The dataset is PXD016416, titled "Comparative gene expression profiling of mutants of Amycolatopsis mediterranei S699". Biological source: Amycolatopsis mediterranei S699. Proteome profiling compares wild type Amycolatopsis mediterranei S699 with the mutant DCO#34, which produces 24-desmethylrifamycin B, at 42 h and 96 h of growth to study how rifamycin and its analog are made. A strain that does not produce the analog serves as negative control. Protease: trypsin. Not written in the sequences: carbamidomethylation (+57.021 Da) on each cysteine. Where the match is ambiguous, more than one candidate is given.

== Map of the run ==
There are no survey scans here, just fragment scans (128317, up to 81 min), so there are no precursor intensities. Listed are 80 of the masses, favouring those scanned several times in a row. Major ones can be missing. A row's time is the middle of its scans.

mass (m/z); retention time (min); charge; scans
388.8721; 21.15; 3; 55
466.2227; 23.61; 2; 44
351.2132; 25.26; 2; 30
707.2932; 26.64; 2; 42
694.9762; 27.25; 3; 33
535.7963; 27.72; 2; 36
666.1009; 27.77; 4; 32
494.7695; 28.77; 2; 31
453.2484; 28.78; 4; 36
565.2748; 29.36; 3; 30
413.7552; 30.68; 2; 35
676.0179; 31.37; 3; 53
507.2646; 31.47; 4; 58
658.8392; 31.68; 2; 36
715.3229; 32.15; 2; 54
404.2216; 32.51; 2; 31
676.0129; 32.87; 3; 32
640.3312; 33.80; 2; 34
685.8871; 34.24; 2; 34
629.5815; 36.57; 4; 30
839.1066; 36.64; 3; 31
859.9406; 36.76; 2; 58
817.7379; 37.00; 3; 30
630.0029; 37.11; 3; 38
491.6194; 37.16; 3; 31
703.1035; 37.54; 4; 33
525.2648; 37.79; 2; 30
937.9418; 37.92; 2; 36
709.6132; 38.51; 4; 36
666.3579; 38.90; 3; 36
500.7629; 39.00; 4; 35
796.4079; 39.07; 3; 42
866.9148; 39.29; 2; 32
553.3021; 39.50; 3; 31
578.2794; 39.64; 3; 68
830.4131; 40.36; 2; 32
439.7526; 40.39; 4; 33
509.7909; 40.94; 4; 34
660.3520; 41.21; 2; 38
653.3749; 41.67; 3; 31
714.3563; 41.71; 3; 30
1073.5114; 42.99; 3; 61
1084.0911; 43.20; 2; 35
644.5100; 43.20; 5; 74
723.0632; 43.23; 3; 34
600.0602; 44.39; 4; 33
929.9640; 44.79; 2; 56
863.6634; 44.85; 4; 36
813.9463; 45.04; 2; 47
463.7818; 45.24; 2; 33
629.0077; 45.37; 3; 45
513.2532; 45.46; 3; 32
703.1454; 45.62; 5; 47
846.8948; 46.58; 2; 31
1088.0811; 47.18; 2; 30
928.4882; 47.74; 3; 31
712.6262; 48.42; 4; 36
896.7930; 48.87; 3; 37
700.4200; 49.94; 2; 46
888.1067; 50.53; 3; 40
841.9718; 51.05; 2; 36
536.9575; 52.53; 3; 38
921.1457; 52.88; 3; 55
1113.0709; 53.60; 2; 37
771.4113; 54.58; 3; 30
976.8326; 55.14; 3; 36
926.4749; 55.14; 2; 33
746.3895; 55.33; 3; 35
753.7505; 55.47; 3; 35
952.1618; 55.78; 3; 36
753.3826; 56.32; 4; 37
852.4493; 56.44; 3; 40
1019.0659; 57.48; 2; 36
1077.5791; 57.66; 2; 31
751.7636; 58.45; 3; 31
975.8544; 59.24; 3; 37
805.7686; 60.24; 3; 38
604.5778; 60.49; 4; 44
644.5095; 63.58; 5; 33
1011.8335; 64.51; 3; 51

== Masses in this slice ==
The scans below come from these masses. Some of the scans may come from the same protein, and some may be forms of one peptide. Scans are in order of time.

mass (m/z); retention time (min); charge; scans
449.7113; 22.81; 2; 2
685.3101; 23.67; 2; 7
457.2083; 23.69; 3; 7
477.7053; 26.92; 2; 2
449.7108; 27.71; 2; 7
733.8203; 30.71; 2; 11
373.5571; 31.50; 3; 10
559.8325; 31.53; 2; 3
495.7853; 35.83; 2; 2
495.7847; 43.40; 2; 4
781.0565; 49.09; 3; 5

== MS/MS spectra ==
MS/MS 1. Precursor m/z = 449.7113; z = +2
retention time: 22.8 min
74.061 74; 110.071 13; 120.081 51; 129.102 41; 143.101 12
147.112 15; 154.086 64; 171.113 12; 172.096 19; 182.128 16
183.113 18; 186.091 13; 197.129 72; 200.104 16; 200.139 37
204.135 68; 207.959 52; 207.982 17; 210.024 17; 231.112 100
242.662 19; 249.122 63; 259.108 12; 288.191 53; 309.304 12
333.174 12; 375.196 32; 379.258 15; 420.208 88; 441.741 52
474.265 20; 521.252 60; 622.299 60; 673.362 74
What each peak is: 147.112 -> y1 +K, 204.135 -> y2 +G, 333.174 -> y3 +E, 420.208 -> y4 +S, 521.252 -> y5 +T, 622.299 -> y6 +T, 129.102 -> y1-H2O, 259.108 -> b2-H2O, 249.122 -> a2, 74.061 -> imm(T), 120.081 -> imm(F)
First choice: EFTTSEGK
Confidence in the match: near certain
From: ATP synthase subunit alpha (atpA, A0A9R0P570)

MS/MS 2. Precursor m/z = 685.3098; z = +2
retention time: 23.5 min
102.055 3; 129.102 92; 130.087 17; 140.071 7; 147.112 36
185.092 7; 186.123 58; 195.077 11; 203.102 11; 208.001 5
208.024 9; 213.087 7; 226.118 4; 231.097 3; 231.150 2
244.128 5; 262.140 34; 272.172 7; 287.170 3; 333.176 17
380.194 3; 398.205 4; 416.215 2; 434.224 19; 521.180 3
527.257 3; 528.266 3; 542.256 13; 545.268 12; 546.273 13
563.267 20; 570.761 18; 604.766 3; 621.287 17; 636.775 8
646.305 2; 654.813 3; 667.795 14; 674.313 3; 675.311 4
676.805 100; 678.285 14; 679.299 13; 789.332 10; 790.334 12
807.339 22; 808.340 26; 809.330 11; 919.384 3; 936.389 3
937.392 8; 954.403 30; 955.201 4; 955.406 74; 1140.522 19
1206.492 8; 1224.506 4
What each peak is: 147.112 -> y1 +K, 262.140 -> y2 +D, 333.176 -> y3 +A, 434.224 -> y4 +T, 563.267 -> y5 +E, 678.285 -> y6 +D, 954.403 -> y8 +FE, 231.097 -> b2 +ET, 416.215 -> b4 +GK, 936.389 -> b8, 129.102 -> y1-H2O, 130.087 -> y1-NH3, 244.128 -> y2-H2O, 213.087 -> b2-H2O, 398.205 -> b4-H2O, 545.268 -> b5-H2O, 674.313 -> b6-H2O, 789.332 -> b7-H2O, 102.055 -> a1, 203.102 -> a2, 186.123 -> internal GK, 287.170 -> internal TGK
First choice: ETGKFEDETADK
Confidence in the match: near certain
From: ATP synthase subunit alpha (atpA, A0A9R0P570)

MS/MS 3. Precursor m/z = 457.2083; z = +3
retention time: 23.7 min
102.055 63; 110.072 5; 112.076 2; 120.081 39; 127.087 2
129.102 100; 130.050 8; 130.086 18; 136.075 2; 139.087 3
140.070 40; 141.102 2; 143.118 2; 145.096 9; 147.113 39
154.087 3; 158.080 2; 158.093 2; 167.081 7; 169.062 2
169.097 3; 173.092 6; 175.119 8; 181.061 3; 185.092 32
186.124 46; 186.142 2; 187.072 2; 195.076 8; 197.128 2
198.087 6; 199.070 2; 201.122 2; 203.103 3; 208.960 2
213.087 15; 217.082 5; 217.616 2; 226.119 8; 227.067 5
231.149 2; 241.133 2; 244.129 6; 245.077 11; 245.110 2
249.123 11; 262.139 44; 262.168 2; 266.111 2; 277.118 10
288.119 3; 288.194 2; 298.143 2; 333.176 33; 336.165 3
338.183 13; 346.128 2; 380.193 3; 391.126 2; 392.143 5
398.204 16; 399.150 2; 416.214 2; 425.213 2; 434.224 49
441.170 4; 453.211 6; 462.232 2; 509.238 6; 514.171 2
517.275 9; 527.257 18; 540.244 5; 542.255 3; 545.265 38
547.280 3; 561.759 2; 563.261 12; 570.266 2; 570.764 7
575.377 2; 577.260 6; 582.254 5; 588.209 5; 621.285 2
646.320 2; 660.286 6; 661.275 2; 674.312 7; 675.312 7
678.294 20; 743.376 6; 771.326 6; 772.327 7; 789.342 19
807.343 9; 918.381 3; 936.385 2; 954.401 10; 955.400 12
Same neutral mass as scan 2, at another charge and at about the same time. Shared peaks include that scan's b8, y1, y2, y3, y4, y5, y6 and y8.
What each peak is: 147.113 -> y1 +K, 262.139 -> y2 +D, 333.176 -> y3 +A, 434.224 -> y4 +T, 217.616 -> y4^2, 563.261 -> y5 +E, 678.294 -> y6 +D, 954.401 -> y8 +FE, 570.266 -> y10^2 +GK, 288.119 -> b3 +ETG, 416.214 -> b4 +K, 807.343 -> b7 +FED, 936.385 -> b8 +E, 129.102 -> y1-H2O, 130.086 -> y1-NH3, 244.129 -> y2-H2O, 245.110 -> y2-NH3, 660.286 -> y6-H2O, 213.087 -> b2-H2O, 398.204 -> b4-H2O, 545.265 -> b5-H2O, 674.312 -> b6-H2O, 789.342 -> b7-H2O, 918.381 -> b8-H2O, 102.055 -> a1, 203.103 -> a2, 145.096 -> internal TA-CO, 173.092 -> internal TA, 186.124 -> internal GK, 187.072 -> internal AD, 217.082 -> internal ED-CO, 227.067 -> internal ED-H2O, 245.077 -> internal ED, 249.123 -> internal FE-CO, 277.118 -> internal FE, 392.143 -> internal FED, 462.232 -> internal GKFE, 120.081 -> imm(F), 955.400 -> y8 13C
First choice: ETGKFEDETADK
Confidence in the match: near certain
From: ATP synthase subunit alpha (atpA, A0A9R0P570)

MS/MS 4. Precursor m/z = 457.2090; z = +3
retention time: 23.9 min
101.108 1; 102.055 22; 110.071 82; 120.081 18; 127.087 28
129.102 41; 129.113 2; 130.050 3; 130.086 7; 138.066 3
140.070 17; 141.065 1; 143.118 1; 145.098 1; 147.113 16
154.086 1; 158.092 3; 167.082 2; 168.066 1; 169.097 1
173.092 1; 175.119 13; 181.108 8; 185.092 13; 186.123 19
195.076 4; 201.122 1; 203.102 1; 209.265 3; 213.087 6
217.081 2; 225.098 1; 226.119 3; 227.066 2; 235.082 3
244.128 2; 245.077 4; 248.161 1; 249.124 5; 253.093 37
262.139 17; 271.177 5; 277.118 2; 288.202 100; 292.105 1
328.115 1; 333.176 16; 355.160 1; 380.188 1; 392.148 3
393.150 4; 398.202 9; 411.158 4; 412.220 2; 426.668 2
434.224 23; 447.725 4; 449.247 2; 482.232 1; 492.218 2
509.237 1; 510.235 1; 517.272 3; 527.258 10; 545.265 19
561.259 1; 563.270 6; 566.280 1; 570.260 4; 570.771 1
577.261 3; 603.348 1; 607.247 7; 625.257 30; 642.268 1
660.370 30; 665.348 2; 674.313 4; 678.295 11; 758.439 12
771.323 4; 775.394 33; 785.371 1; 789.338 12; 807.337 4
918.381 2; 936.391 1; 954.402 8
The same neutral mass as scan 2, at another charge and at about the same time. The peaks in common include that scan's b8, y1, y2, y3, y4, y5, y6 and y8.
What each peak is: 147.113 -> y1 +K, 262.139 -> y2 +D, 333.176 -> y3 +A, 434.224 -> y4 +T, 563.270 -> y5 +E, 678.295 -> y6 +D, 954.402 -> y8 +FE, 570.260 -> y10^2 +GK, 936.391 -> b8, 129.102 -> y1-H2O, 130.086 -> y1-NH3, 244.128 -> y2-H2O, 561.259 -> y10-H2O^2, 213.087 -> b2-H2O, 398.202 -> b4-H2O, 545.265 -> b5-H2O, 674.313 -> b6-H2O, 789.338 -> b7-H2O, 918.381 -> b8-H2O, 102.055 -> a1, 203.102 -> a2, 101.108 -> imm(K), 120.081 -> imm(F)
First choice: ETGKFEDETADK
Confidence in the match: near certain
From: ATP synthase subunit alpha (atpA, A0A9R0P570)
Likely interfering peptide: HDGTVDLR, 2+, precursor 456.73. Ions: 175.119 -> y1, 253.093 -> b2, 288.202 -> y2, 603.348 -> y5, 625.257 -> b6, 660.370 -> y6, 775.394 -> y7

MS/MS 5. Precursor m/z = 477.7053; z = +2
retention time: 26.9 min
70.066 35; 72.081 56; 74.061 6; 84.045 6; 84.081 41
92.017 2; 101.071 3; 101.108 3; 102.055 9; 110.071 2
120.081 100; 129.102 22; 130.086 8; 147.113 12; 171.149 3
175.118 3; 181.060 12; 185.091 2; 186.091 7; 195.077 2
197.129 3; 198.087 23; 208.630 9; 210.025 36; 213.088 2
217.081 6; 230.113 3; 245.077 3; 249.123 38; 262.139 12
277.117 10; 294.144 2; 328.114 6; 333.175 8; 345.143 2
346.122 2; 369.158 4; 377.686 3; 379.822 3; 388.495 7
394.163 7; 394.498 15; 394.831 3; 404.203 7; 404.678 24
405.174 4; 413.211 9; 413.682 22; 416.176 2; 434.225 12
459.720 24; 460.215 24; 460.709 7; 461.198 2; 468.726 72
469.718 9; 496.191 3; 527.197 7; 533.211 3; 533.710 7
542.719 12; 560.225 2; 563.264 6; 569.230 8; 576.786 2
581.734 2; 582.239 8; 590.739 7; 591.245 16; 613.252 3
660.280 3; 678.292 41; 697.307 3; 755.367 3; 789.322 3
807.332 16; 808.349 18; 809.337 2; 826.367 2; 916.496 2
Against scan 3, the neutral mass is about 415.21 Da lighter. The peaks in common include that scan's y1, y2, y3, y4, y5 and y6.
What each peak is: 147.113 -> y1 +K, 262.139 -> y2 +D, 333.175 -> y3 +A, 434.225 -> y4 +T, 563.264 -> y5 +E, 678.292 -> y6 +D, 807.332 -> y7 +E, 277.117 -> b2 +FE, 129.102 -> y1-H2O, 130.086 -> y1-NH3, 660.280 -> y6-H2O, 789.322 -> y7-H2O, 249.123 -> a2, 328.114 -> internal DET-H2O, 346.122 -> internal DET, 74.061 -> imm(T), 84.045 -> imm(E-H2O), 84.081 -> imm(K-NH3), 101.108 -> imm(K), 102.055 -> imm(E), 120.081 -> imm(F)
First choice: FEDETADK
Confidence in the match: near certain
From: ATP synthase subunit alpha (atpA, A0A9R0P570)

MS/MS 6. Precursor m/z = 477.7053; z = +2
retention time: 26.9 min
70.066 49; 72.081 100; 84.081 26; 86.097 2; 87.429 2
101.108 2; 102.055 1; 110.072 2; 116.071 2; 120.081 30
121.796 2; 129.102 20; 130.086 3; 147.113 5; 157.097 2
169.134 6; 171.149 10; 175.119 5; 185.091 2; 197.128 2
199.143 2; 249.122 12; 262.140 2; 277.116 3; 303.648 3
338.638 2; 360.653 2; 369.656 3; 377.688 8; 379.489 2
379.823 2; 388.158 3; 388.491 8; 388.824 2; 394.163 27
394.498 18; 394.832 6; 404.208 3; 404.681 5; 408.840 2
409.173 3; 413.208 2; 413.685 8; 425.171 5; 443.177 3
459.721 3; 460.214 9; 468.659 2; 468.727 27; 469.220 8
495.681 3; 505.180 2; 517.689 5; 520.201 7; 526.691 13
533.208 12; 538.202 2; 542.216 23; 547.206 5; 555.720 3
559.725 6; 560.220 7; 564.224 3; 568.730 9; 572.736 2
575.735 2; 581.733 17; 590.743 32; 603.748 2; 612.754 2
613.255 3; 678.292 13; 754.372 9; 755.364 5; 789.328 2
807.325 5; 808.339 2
Same precursor as scan 5 and at about the same time. Recurring here: that scan's b2, y1, y2, y6 and y7.
What each peak is: 147.113 -> y1 +K, 262.140 -> y2 +D, 678.292 -> y6, 807.325 -> y7 +E, 277.116 -> b2 +FE, 129.102 -> y1-H2O, 130.086 -> y1-NH3, 789.328 -> y7-H2O, 249.122 -> a2, 84.081 -> imm(K-NH3), 101.108 -> imm(K), 102.055 -> imm(E), 120.081 -> imm(F)
First choice: FEDETADK
Confidence in the match: very likely
From: ATP synthase subunit alpha (atpA, A0A9R0P570)

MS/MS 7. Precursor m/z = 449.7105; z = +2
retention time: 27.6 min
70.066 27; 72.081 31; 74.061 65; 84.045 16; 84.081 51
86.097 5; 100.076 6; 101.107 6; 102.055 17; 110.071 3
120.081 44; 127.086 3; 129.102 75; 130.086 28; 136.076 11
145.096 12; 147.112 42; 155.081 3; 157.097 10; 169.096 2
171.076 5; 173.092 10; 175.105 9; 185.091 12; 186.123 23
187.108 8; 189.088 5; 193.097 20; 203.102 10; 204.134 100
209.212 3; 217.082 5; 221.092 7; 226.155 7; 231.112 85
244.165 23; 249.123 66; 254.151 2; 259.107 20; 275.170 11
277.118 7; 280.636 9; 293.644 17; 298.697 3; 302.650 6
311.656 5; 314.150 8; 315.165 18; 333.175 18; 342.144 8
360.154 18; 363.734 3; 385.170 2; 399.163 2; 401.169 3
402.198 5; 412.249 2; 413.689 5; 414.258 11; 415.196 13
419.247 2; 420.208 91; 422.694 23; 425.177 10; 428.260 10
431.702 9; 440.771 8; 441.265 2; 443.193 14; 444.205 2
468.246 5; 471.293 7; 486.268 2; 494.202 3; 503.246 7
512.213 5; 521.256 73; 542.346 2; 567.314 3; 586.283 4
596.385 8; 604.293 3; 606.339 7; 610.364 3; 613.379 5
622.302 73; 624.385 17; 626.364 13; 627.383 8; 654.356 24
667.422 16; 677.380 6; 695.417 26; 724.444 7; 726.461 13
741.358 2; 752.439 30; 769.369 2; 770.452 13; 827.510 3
Same precursor as scan 1, but 5 min later. The peaks in common include that scan's y1, y2, y3, y4, y5 and y6.
What each peak is: 147.112 -> y1 +K, 204.134 -> y2 +G, 333.175 -> y3 +E, 420.208 -> y4 +S, 521.256 -> y5 +T, 622.302 -> y6 +T, 311.656 -> y6^2, 769.369 -> y7 +F, 277.118 -> b2 +EF, 129.102 -> y1-H2O, 130.086 -> y1-NH3, 186.123 -> y2-H2O, 187.108 -> y2-NH3, 315.165 -> y3-H2O, 402.198 -> y4-H2O, 503.246 -> y5-H2O, 604.293 -> y6-H2O, 302.650 -> y6-H2O^2, 259.107 -> b2-H2O, 360.154 -> b3-H2O, 102.055 -> a1, 249.123 -> a2, 171.076 -> internal TS-H2O, 185.091 -> internal TT-H2O, 189.088 -> internal TS, 203.102 -> internal TT, 217.082 -> internal SE, 74.061 -> imm(T), 84.045 -> imm(E-H2O), 84.081 -> imm(K-NH3), 101.107 -> imm(K), 120.081 -> imm(F)
First choice: EFTTSEGK
Confidence in the match: near certain
From: ATP synthase subunit alpha (atpA, A0A9R0P570)

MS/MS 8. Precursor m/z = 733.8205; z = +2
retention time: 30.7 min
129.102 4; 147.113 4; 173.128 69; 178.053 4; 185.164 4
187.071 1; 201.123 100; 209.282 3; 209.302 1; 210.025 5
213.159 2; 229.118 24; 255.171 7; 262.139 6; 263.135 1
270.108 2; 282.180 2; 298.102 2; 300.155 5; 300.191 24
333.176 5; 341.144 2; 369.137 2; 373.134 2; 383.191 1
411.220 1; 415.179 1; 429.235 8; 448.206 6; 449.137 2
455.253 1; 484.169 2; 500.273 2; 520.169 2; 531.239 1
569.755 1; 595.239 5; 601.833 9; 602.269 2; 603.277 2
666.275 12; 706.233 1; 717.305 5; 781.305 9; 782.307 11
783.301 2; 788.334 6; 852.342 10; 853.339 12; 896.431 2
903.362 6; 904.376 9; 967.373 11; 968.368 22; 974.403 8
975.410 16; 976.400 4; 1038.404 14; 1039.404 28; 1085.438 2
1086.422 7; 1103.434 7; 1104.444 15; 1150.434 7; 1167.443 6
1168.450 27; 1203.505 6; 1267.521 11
What each peak is: 147.113 -> y1 +K, 262.139 -> y2 +D, 333.176 -> y3 +A, 448.206 -> y4 +D, 595.239 -> y5 +M[Oxidation], 666.275 -> y6 +A, 781.305 -> y7 +D, 852.342 -> y8 +A, 967.373 -> y9 +D, 1038.404 -> y10 +A, 1167.443 -> y11 +E, 201.123 -> b2 +SL, 300.191 -> b3 +V, 429.235 -> b4 +E, 500.273 -> b5 +A, 129.102 -> y1-H2O, 531.239 -> y5-CH4SO, 717.305 -> y7-CH4SO, 974.403 -> y10-CH4SO, 1150.434 -> y11-NH3, 282.180 -> b3-H2O, 411.220 -> b4-H2O, 173.128 -> a2, 185.164 -> internal LV-CO, 187.071 -> internal AD, 213.159 -> internal LV, 229.118 -> internal VE, 300.155 -> internal VEA, 373.134 -> internal ADAD, 415.179 -> internal VEAD, 449.137 -> internal DAM[Oxidation]D
First choice: SLVEADADAM[Oxidation]DADK
Confidence in the match: near certain
From: ATP synthase subunit alpha (atpA, A0A9R0P570)

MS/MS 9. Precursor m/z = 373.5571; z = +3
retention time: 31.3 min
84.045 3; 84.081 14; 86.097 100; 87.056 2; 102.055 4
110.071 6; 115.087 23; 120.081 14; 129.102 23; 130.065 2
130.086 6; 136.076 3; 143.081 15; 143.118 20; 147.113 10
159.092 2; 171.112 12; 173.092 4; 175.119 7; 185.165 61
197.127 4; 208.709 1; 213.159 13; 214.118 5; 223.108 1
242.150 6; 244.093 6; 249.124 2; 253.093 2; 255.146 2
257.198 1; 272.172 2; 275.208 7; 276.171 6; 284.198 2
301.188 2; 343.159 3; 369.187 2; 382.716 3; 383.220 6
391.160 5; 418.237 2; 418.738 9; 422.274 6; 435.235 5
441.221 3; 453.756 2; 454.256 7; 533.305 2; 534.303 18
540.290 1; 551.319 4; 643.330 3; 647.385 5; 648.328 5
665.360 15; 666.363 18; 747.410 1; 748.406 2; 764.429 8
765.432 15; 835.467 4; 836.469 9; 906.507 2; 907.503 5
What each peak is: 147.113 -> y1 +K, 275.208 -> y2 +K, 422.274 -> y3 +F, 551.319 -> y4 +E, 665.360 -> y5 +N, 764.429 -> y6 +V, 382.716 -> y6^2, 835.467 -> y7 +A, 418.237 -> y7^2, 906.507 -> y8 +A, 453.756 -> y8^2, 213.159 -> b2 +LV, 284.198 -> b3 +A, 129.102 -> y1-H2O, 130.086 -> y1-NH3, 257.198 -> y2-H2O, 533.305 -> y4-H2O, 648.328 -> y5-NH3, 747.410 -> y6-NH3, 185.165 -> a2, 115.087 -> internal AA-CO, 143.081 -> internal AA, 143.118 -> internal VA-CO, 171.112 -> internal VA, 214.118 -> internal VN, 242.150 -> internal VAA, 244.093 -> internal NE, 276.171 -> internal FK, 343.159 -> internal VNE, 391.160 -> internal NEF, 84.045 -> imm(E-H2O), 84.081 -> imm(K-NH3), 86.097 -> imm(L/I), 87.056 -> imm(N), 102.055 -> imm(E), 120.081 -> imm(F)
First choice: LVAAVNEFKK
Confidence in the match: near certain
From: ATP synthase subunit alpha (atpA, A0A9R0P570)

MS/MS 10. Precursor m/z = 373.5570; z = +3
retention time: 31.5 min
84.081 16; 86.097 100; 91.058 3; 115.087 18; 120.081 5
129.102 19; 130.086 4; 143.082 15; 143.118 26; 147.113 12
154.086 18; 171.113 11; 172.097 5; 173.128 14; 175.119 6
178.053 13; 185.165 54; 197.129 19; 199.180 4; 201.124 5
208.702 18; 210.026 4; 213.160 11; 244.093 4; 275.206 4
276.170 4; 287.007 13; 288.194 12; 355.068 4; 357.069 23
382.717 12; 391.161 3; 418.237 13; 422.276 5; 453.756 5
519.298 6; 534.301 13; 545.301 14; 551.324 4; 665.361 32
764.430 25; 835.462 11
The same precursor as scan 9 and at about the same time. Recurring here: scan 9's y3, y4, y5, y6, y6^2, y7, y7^2 and y8^2.
What each peak is: 147.113 -> y1 +K, 275.206 -> y2 +K, 422.276 -> y3 +F, 551.324 -> y4 +E, 665.361 -> y5 +N, 764.430 -> y6 +V, 382.717 -> y6^2, 835.462 -> y7 +A, 418.237 -> y7^2, 453.756 -> y8^2 +A, 213.160 -> b2 +LV, 129.102 -> y1-H2O, 130.086 -> y1-NH3, 185.165 -> a2, 115.087 -> internal AA-CO, 143.082 -> internal AA, 143.118 -> internal VA-CO, 171.113 -> internal VA, 244.093 -> internal NE, 276.170 -> internal FK, 391.161 -> internal NEF, 84.081 -> imm(K-NH3), 86.097 -> imm(L/I), 120.081 -> imm(F)
First choice: LVAAVNEFKK
Confidence in the match: near certain
From: ATP synthase subunit alpha (atpA, A0A9R0P570)

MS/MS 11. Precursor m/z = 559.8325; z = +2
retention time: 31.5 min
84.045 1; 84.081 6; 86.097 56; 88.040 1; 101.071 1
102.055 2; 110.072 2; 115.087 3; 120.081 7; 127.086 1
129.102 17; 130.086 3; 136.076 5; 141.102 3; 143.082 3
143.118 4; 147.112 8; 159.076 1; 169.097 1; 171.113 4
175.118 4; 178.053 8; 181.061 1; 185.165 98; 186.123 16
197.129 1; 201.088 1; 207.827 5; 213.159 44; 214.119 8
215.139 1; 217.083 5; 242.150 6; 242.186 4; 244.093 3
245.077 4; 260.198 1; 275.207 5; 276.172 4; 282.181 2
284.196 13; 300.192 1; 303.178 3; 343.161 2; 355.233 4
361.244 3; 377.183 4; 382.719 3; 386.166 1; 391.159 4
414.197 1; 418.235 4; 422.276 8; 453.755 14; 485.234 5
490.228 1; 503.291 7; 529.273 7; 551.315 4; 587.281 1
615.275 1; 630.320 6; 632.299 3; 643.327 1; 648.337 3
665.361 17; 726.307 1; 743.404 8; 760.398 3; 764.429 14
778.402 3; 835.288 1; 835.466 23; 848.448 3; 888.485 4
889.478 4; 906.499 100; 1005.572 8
Same neutral mass as scan 9, at another charge and at about the same time. The peaks in common include scan 9's y4, y5, y6, y6^2, y7, y7^2, y8 and y8^2.
What each peak is: 147.112 -> y1 +K, 275.207 -> y2 +K, 422.276 -> y3 +F, 551.315 -> y4 +E, 665.361 -> y5 +N, 764.429 -> y6 +V, 382.719 -> y6^2, 835.466 -> y7 +A, 418.235 -> y7^2, 906.499 -> y8 +A, 453.755 -> y8^2, 1005.572 -> y9 +V, 503.291 -> y9^2, 213.159 -> b2 +LV, 284.196 -> b3 +A, 355.233 -> b4 +A, 129.102 -> y1-H2O, 130.086 -> y1-NH3, 648.337 -> y5-NH3, 888.485 -> y8-H2O, 889.478 -> y8-NH3, 185.165 -> a2, 115.087 -> internal AA-CO, 143.082 -> internal AA, 143.118 -> internal VA-CO, 171.113 -> internal VA, 242.150 -> internal VAA, 244.093 -> internal NE, 276.172 -> internal FK, 343.161 -> internal VNE, 391.159 -> internal NEF, 414.197 -> internal AVNE, 490.228 -> internal VNEF, 84.045 -> imm(E-H2O), 84.081 -> imm(K-NH3), 86.097 -> imm(L/I), 102.055 -> imm(E), 120.081 -> imm(F)
First choice: LVAAVNEFKK
Confidence in the match: near certain
From: ATP synthase subunit alpha (atpA, A0A9R0P570)
Likely interfering peptide: NVYLTPEQR, 2+, precursor 560.29. Ions: 175.118 -> y1, 214.119 -> b2, 303.178 -> y2, 377.183 -> b3, 529.273 -> y4, 630.320 -> y5, 743.404 -> y6

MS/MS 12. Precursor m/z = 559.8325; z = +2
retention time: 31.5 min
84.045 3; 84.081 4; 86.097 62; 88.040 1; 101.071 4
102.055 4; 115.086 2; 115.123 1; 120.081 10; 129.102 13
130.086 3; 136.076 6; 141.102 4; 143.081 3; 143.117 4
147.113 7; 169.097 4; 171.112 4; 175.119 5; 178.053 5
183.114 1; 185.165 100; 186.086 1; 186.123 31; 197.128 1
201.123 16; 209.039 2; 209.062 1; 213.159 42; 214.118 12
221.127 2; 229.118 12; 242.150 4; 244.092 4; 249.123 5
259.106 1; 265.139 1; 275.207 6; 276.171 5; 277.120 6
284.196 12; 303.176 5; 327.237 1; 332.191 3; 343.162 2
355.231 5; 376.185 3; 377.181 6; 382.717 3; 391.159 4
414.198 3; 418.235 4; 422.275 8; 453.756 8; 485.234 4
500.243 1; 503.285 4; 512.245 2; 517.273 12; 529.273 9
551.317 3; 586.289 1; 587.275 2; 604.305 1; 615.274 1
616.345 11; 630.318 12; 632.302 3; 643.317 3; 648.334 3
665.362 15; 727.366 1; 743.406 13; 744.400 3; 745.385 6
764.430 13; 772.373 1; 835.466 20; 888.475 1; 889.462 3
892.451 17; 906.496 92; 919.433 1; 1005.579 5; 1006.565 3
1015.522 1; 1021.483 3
The same precursor as scan 11 and at about the same time. The peaks in common include scan 11's y6, y6^2, y7, y7^2, y8, y8^2, y9 and y9^2.
What each peak is: 147.113 -> y1 +K, 275.207 -> y2 +K, 422.275 -> y3 +F, 551.317 -> y4 +E, 665.362 -> y5 +N, 764.430 -> y6 +V, 382.717 -> y6^2, 835.466 -> y7 +A, 418.235 -> y7^2, 906.496 -> y8 +A, 453.756 -> y8^2, 1005.579 -> y9 +V, 503.285 -> y9^2, 213.159 -> b2 +LV, 284.196 -> b3 +A, 355.231 -> b4 +A, 129.102 -> y1-H2O, 130.086 -> y1-NH3, 648.334 -> y5-NH3, 185.165 -> a2, 327.237 -> a4, 115.086 -> internal AA-CO, 143.081 -> internal AA, 143.117 -> internal VA-CO, 171.112 -> internal VA, 242.150 -> internal VAA, 244.092 -> internal NE, 249.123 -> internal EF-CO, 259.106 -> internal EF-H2O, 276.171 -> internal FK, 277.120 -> internal EF, 343.162 -> internal VNE, 391.159 -> internal NEF, 414.198 -> internal AVNE, 84.045 -> imm(E-H2O), 84.081 -> imm(K-NH3), 86.097 -> imm(L/I), 102.055 -> imm(E), 120.081 -> imm(F)
First choice: LVAAVNEFKK
Confidence in the match: near certain
From: ATP synthase subunit alpha (atpA, A0A9R0P570)
Likely interfering peptide: NVYLTPEQR, 2+, precursor 560.29. Ions: 175.119 -> y1, 214.118 -> b2, 303.176 -> y2, 377.181 -> b3, 529.273 -> y4, 630.318 -> y5, 743.406 -> y6

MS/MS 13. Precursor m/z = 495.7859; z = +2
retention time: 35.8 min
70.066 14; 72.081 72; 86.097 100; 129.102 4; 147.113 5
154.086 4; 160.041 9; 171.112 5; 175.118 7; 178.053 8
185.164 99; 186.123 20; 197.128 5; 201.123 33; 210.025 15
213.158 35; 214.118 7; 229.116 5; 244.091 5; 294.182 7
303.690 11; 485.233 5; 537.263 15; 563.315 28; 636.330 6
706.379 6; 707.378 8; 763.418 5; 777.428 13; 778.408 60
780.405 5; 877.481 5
Against scan 10, the neutral mass is about 128.09 Da lighter. The peaks in common include that scan's b2 and y1. Shifted by that mass: that scan's y3 to 294.182 (y2 here), y5 to 537.263 (y4 here), y6 to 636.330 (y5 here), y7 to 707.378 (y6 here).
What each peak is: 147.113 -> y1 +K, 294.182 -> y2 +F, 537.263 -> y4 +NE, 636.330 -> y5 +V, 707.378 -> y6 +A, 778.408 -> y7 +A, 877.481 -> y8 +V, 213.158 -> b2 +LV, 129.102 -> y1-H2O, 185.164 -> a2, 171.112 -> internal VA, 186.123 -> internal VN-CO, 214.118 -> internal VN, 244.091 -> internal NE, 72.081 -> imm(V), 86.097 -> imm(L/I)
First choice: LVAAVNEFK
Confidence in the match: near certain
From: ATP synthase subunit alpha (atpA, A0A9R0P570)

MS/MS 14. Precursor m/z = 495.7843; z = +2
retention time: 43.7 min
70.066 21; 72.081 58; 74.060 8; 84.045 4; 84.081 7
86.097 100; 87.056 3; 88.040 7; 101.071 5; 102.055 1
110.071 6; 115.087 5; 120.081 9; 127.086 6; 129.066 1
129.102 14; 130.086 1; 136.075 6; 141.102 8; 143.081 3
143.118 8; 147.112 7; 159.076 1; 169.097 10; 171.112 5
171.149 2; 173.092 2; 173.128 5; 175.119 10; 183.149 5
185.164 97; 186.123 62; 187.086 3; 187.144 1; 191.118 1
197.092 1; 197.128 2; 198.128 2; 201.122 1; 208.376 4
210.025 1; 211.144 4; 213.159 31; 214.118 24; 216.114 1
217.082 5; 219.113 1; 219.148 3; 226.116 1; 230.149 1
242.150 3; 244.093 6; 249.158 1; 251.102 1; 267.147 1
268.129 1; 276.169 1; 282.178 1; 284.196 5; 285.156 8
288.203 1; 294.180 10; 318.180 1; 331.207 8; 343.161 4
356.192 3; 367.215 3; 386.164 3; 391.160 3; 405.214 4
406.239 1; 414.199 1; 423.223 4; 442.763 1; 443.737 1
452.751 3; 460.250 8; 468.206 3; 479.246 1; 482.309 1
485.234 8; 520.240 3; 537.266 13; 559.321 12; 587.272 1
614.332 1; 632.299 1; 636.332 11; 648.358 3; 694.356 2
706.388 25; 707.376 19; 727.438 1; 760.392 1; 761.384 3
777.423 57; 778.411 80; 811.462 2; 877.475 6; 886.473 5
The same precursor as scan 13, but 8 min later. Shared peaks include scan 13's b2, y1, y2, y4, y5, y6, y7 and y8.
What each peak is: 147.112 -> y1 +K, 294.180 -> y2 +F, 423.223 -> y3 +E, 537.266 -> y4 +N, 636.332 -> y5 +V, 707.376 -> y6 +A, 778.411 -> y7 +A, 877.475 -> y8 +V, 213.159 -> b2 +LV, 284.196 -> b3 +A, 129.102 -> y1-H2O, 130.086 -> y1-NH3, 276.169 -> y2-H2O, 405.214 -> y3-H2O, 520.240 -> y4-NH3, 760.392 -> y7-H2O, 761.384 -> y7-NH3, 185.164 -> a2, 115.087 -> internal AA-CO, 143.081 -> internal AA, 143.118 -> internal VA-CO, 171.112 -> internal VA, 186.123 -> internal VN-CO, 214.118 -> internal VN, 242.150 -> internal VAA, 244.093 -> internal NE, 285.156 -> internal AVN, 343.161 -> internal VNE, 356.192 -> internal AAVN, 391.160 -> internal NEF, 414.199 -> internal AVNE, 72.081 -> imm(V), 84.045 -> imm(E-H2O), 84.081 -> imm(K-NH3), 86.097 -> imm(L/I), 87.056 -> imm(N), 102.055 -> imm(E), 120.081 -> imm(F)
First choice: LVAAVNEFK
Confidence in the match: near certain
From: ATP synthase subunit alpha (atpA, A0A9R0P570)

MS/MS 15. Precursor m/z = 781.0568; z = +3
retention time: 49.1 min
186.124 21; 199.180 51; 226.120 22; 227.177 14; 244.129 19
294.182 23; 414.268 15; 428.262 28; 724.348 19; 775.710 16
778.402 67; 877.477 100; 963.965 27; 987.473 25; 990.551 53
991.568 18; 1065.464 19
Relative to scan 13, this peptide measures about 1350.59 Da heavier. The peaks in common include scan 13's y2, y7 and y8.
What each peak is: 294.182 -> y2 +FK, 778.402 -> y7, 877.477 -> y8 +V, 990.551 -> y9 +L, 186.124 -> internal GK, 244.129 -> internal DK
First choice: ETGKFEDETADKLVAAVNEFK
Confidence in the match: toss-up
From: ATP synthase subunit alpha (atpA, A0A9R0P570), if the peptide is right

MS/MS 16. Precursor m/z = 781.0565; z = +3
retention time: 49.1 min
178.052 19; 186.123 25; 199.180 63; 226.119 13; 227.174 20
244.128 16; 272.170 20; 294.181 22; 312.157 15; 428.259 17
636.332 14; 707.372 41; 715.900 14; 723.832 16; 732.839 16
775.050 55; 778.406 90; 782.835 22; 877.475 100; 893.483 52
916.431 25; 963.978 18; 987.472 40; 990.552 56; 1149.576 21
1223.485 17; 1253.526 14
Against scan 13, the neutral mass is about 1350.59 Da heavier. The peaks in common include that scan's y2, y5, y6, y7 and y8.
What each peak is: 294.181 -> y2 +FK, 636.332 -> y5 +VNE, 707.372 -> y6 +A, 778.406 -> y7 +A, 877.475 -> y8 +V, 990.552 -> y9 +L, 1223.485 -> b11, 732.839 -> b13^2 +KL, 723.832 -> b13-H2O^2, 775.050 -> precursor-H2O^3, 186.123 -> internal GK, 244.128 -> internal DK
First choice: ETGKFEDETADKLVAAVNEFK
Confidence in the match: very likely
From: ATP synthase subunit alpha (atpA, A0A9R0P570)

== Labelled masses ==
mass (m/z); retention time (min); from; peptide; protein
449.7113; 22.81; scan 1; EFTTSEGK; atpA
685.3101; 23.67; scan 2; ETGKFEDETADK; atpA
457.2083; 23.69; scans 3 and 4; ETGKFEDETADK; atpA
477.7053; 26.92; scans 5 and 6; FEDETADK; atpA
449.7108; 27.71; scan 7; EFTTSEGK; atpA
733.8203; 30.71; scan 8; SLVEADADAM[Oxidation]DADK; atpA
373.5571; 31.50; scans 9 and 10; LVAAVNEFKK; atpA
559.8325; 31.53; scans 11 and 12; LVAAVNEFKK; atpA
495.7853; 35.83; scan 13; LVAAVNEFK; atpA
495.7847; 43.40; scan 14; LVAAVNEFK; atpA
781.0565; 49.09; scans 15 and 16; ETGKFEDETADKLVAAVNEFK; atpA

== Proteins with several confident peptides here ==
- Scans 1, 2, 3, 4, 5, 6, 7, 8, 9, 10, 11, 12, 13, 14 and 16: 7 peptides of ATP synthase subunit alpha (atpA, A0A9R0P570). These scans cover residues 488-531 of its 546 residues. Scan 15 may belong here too.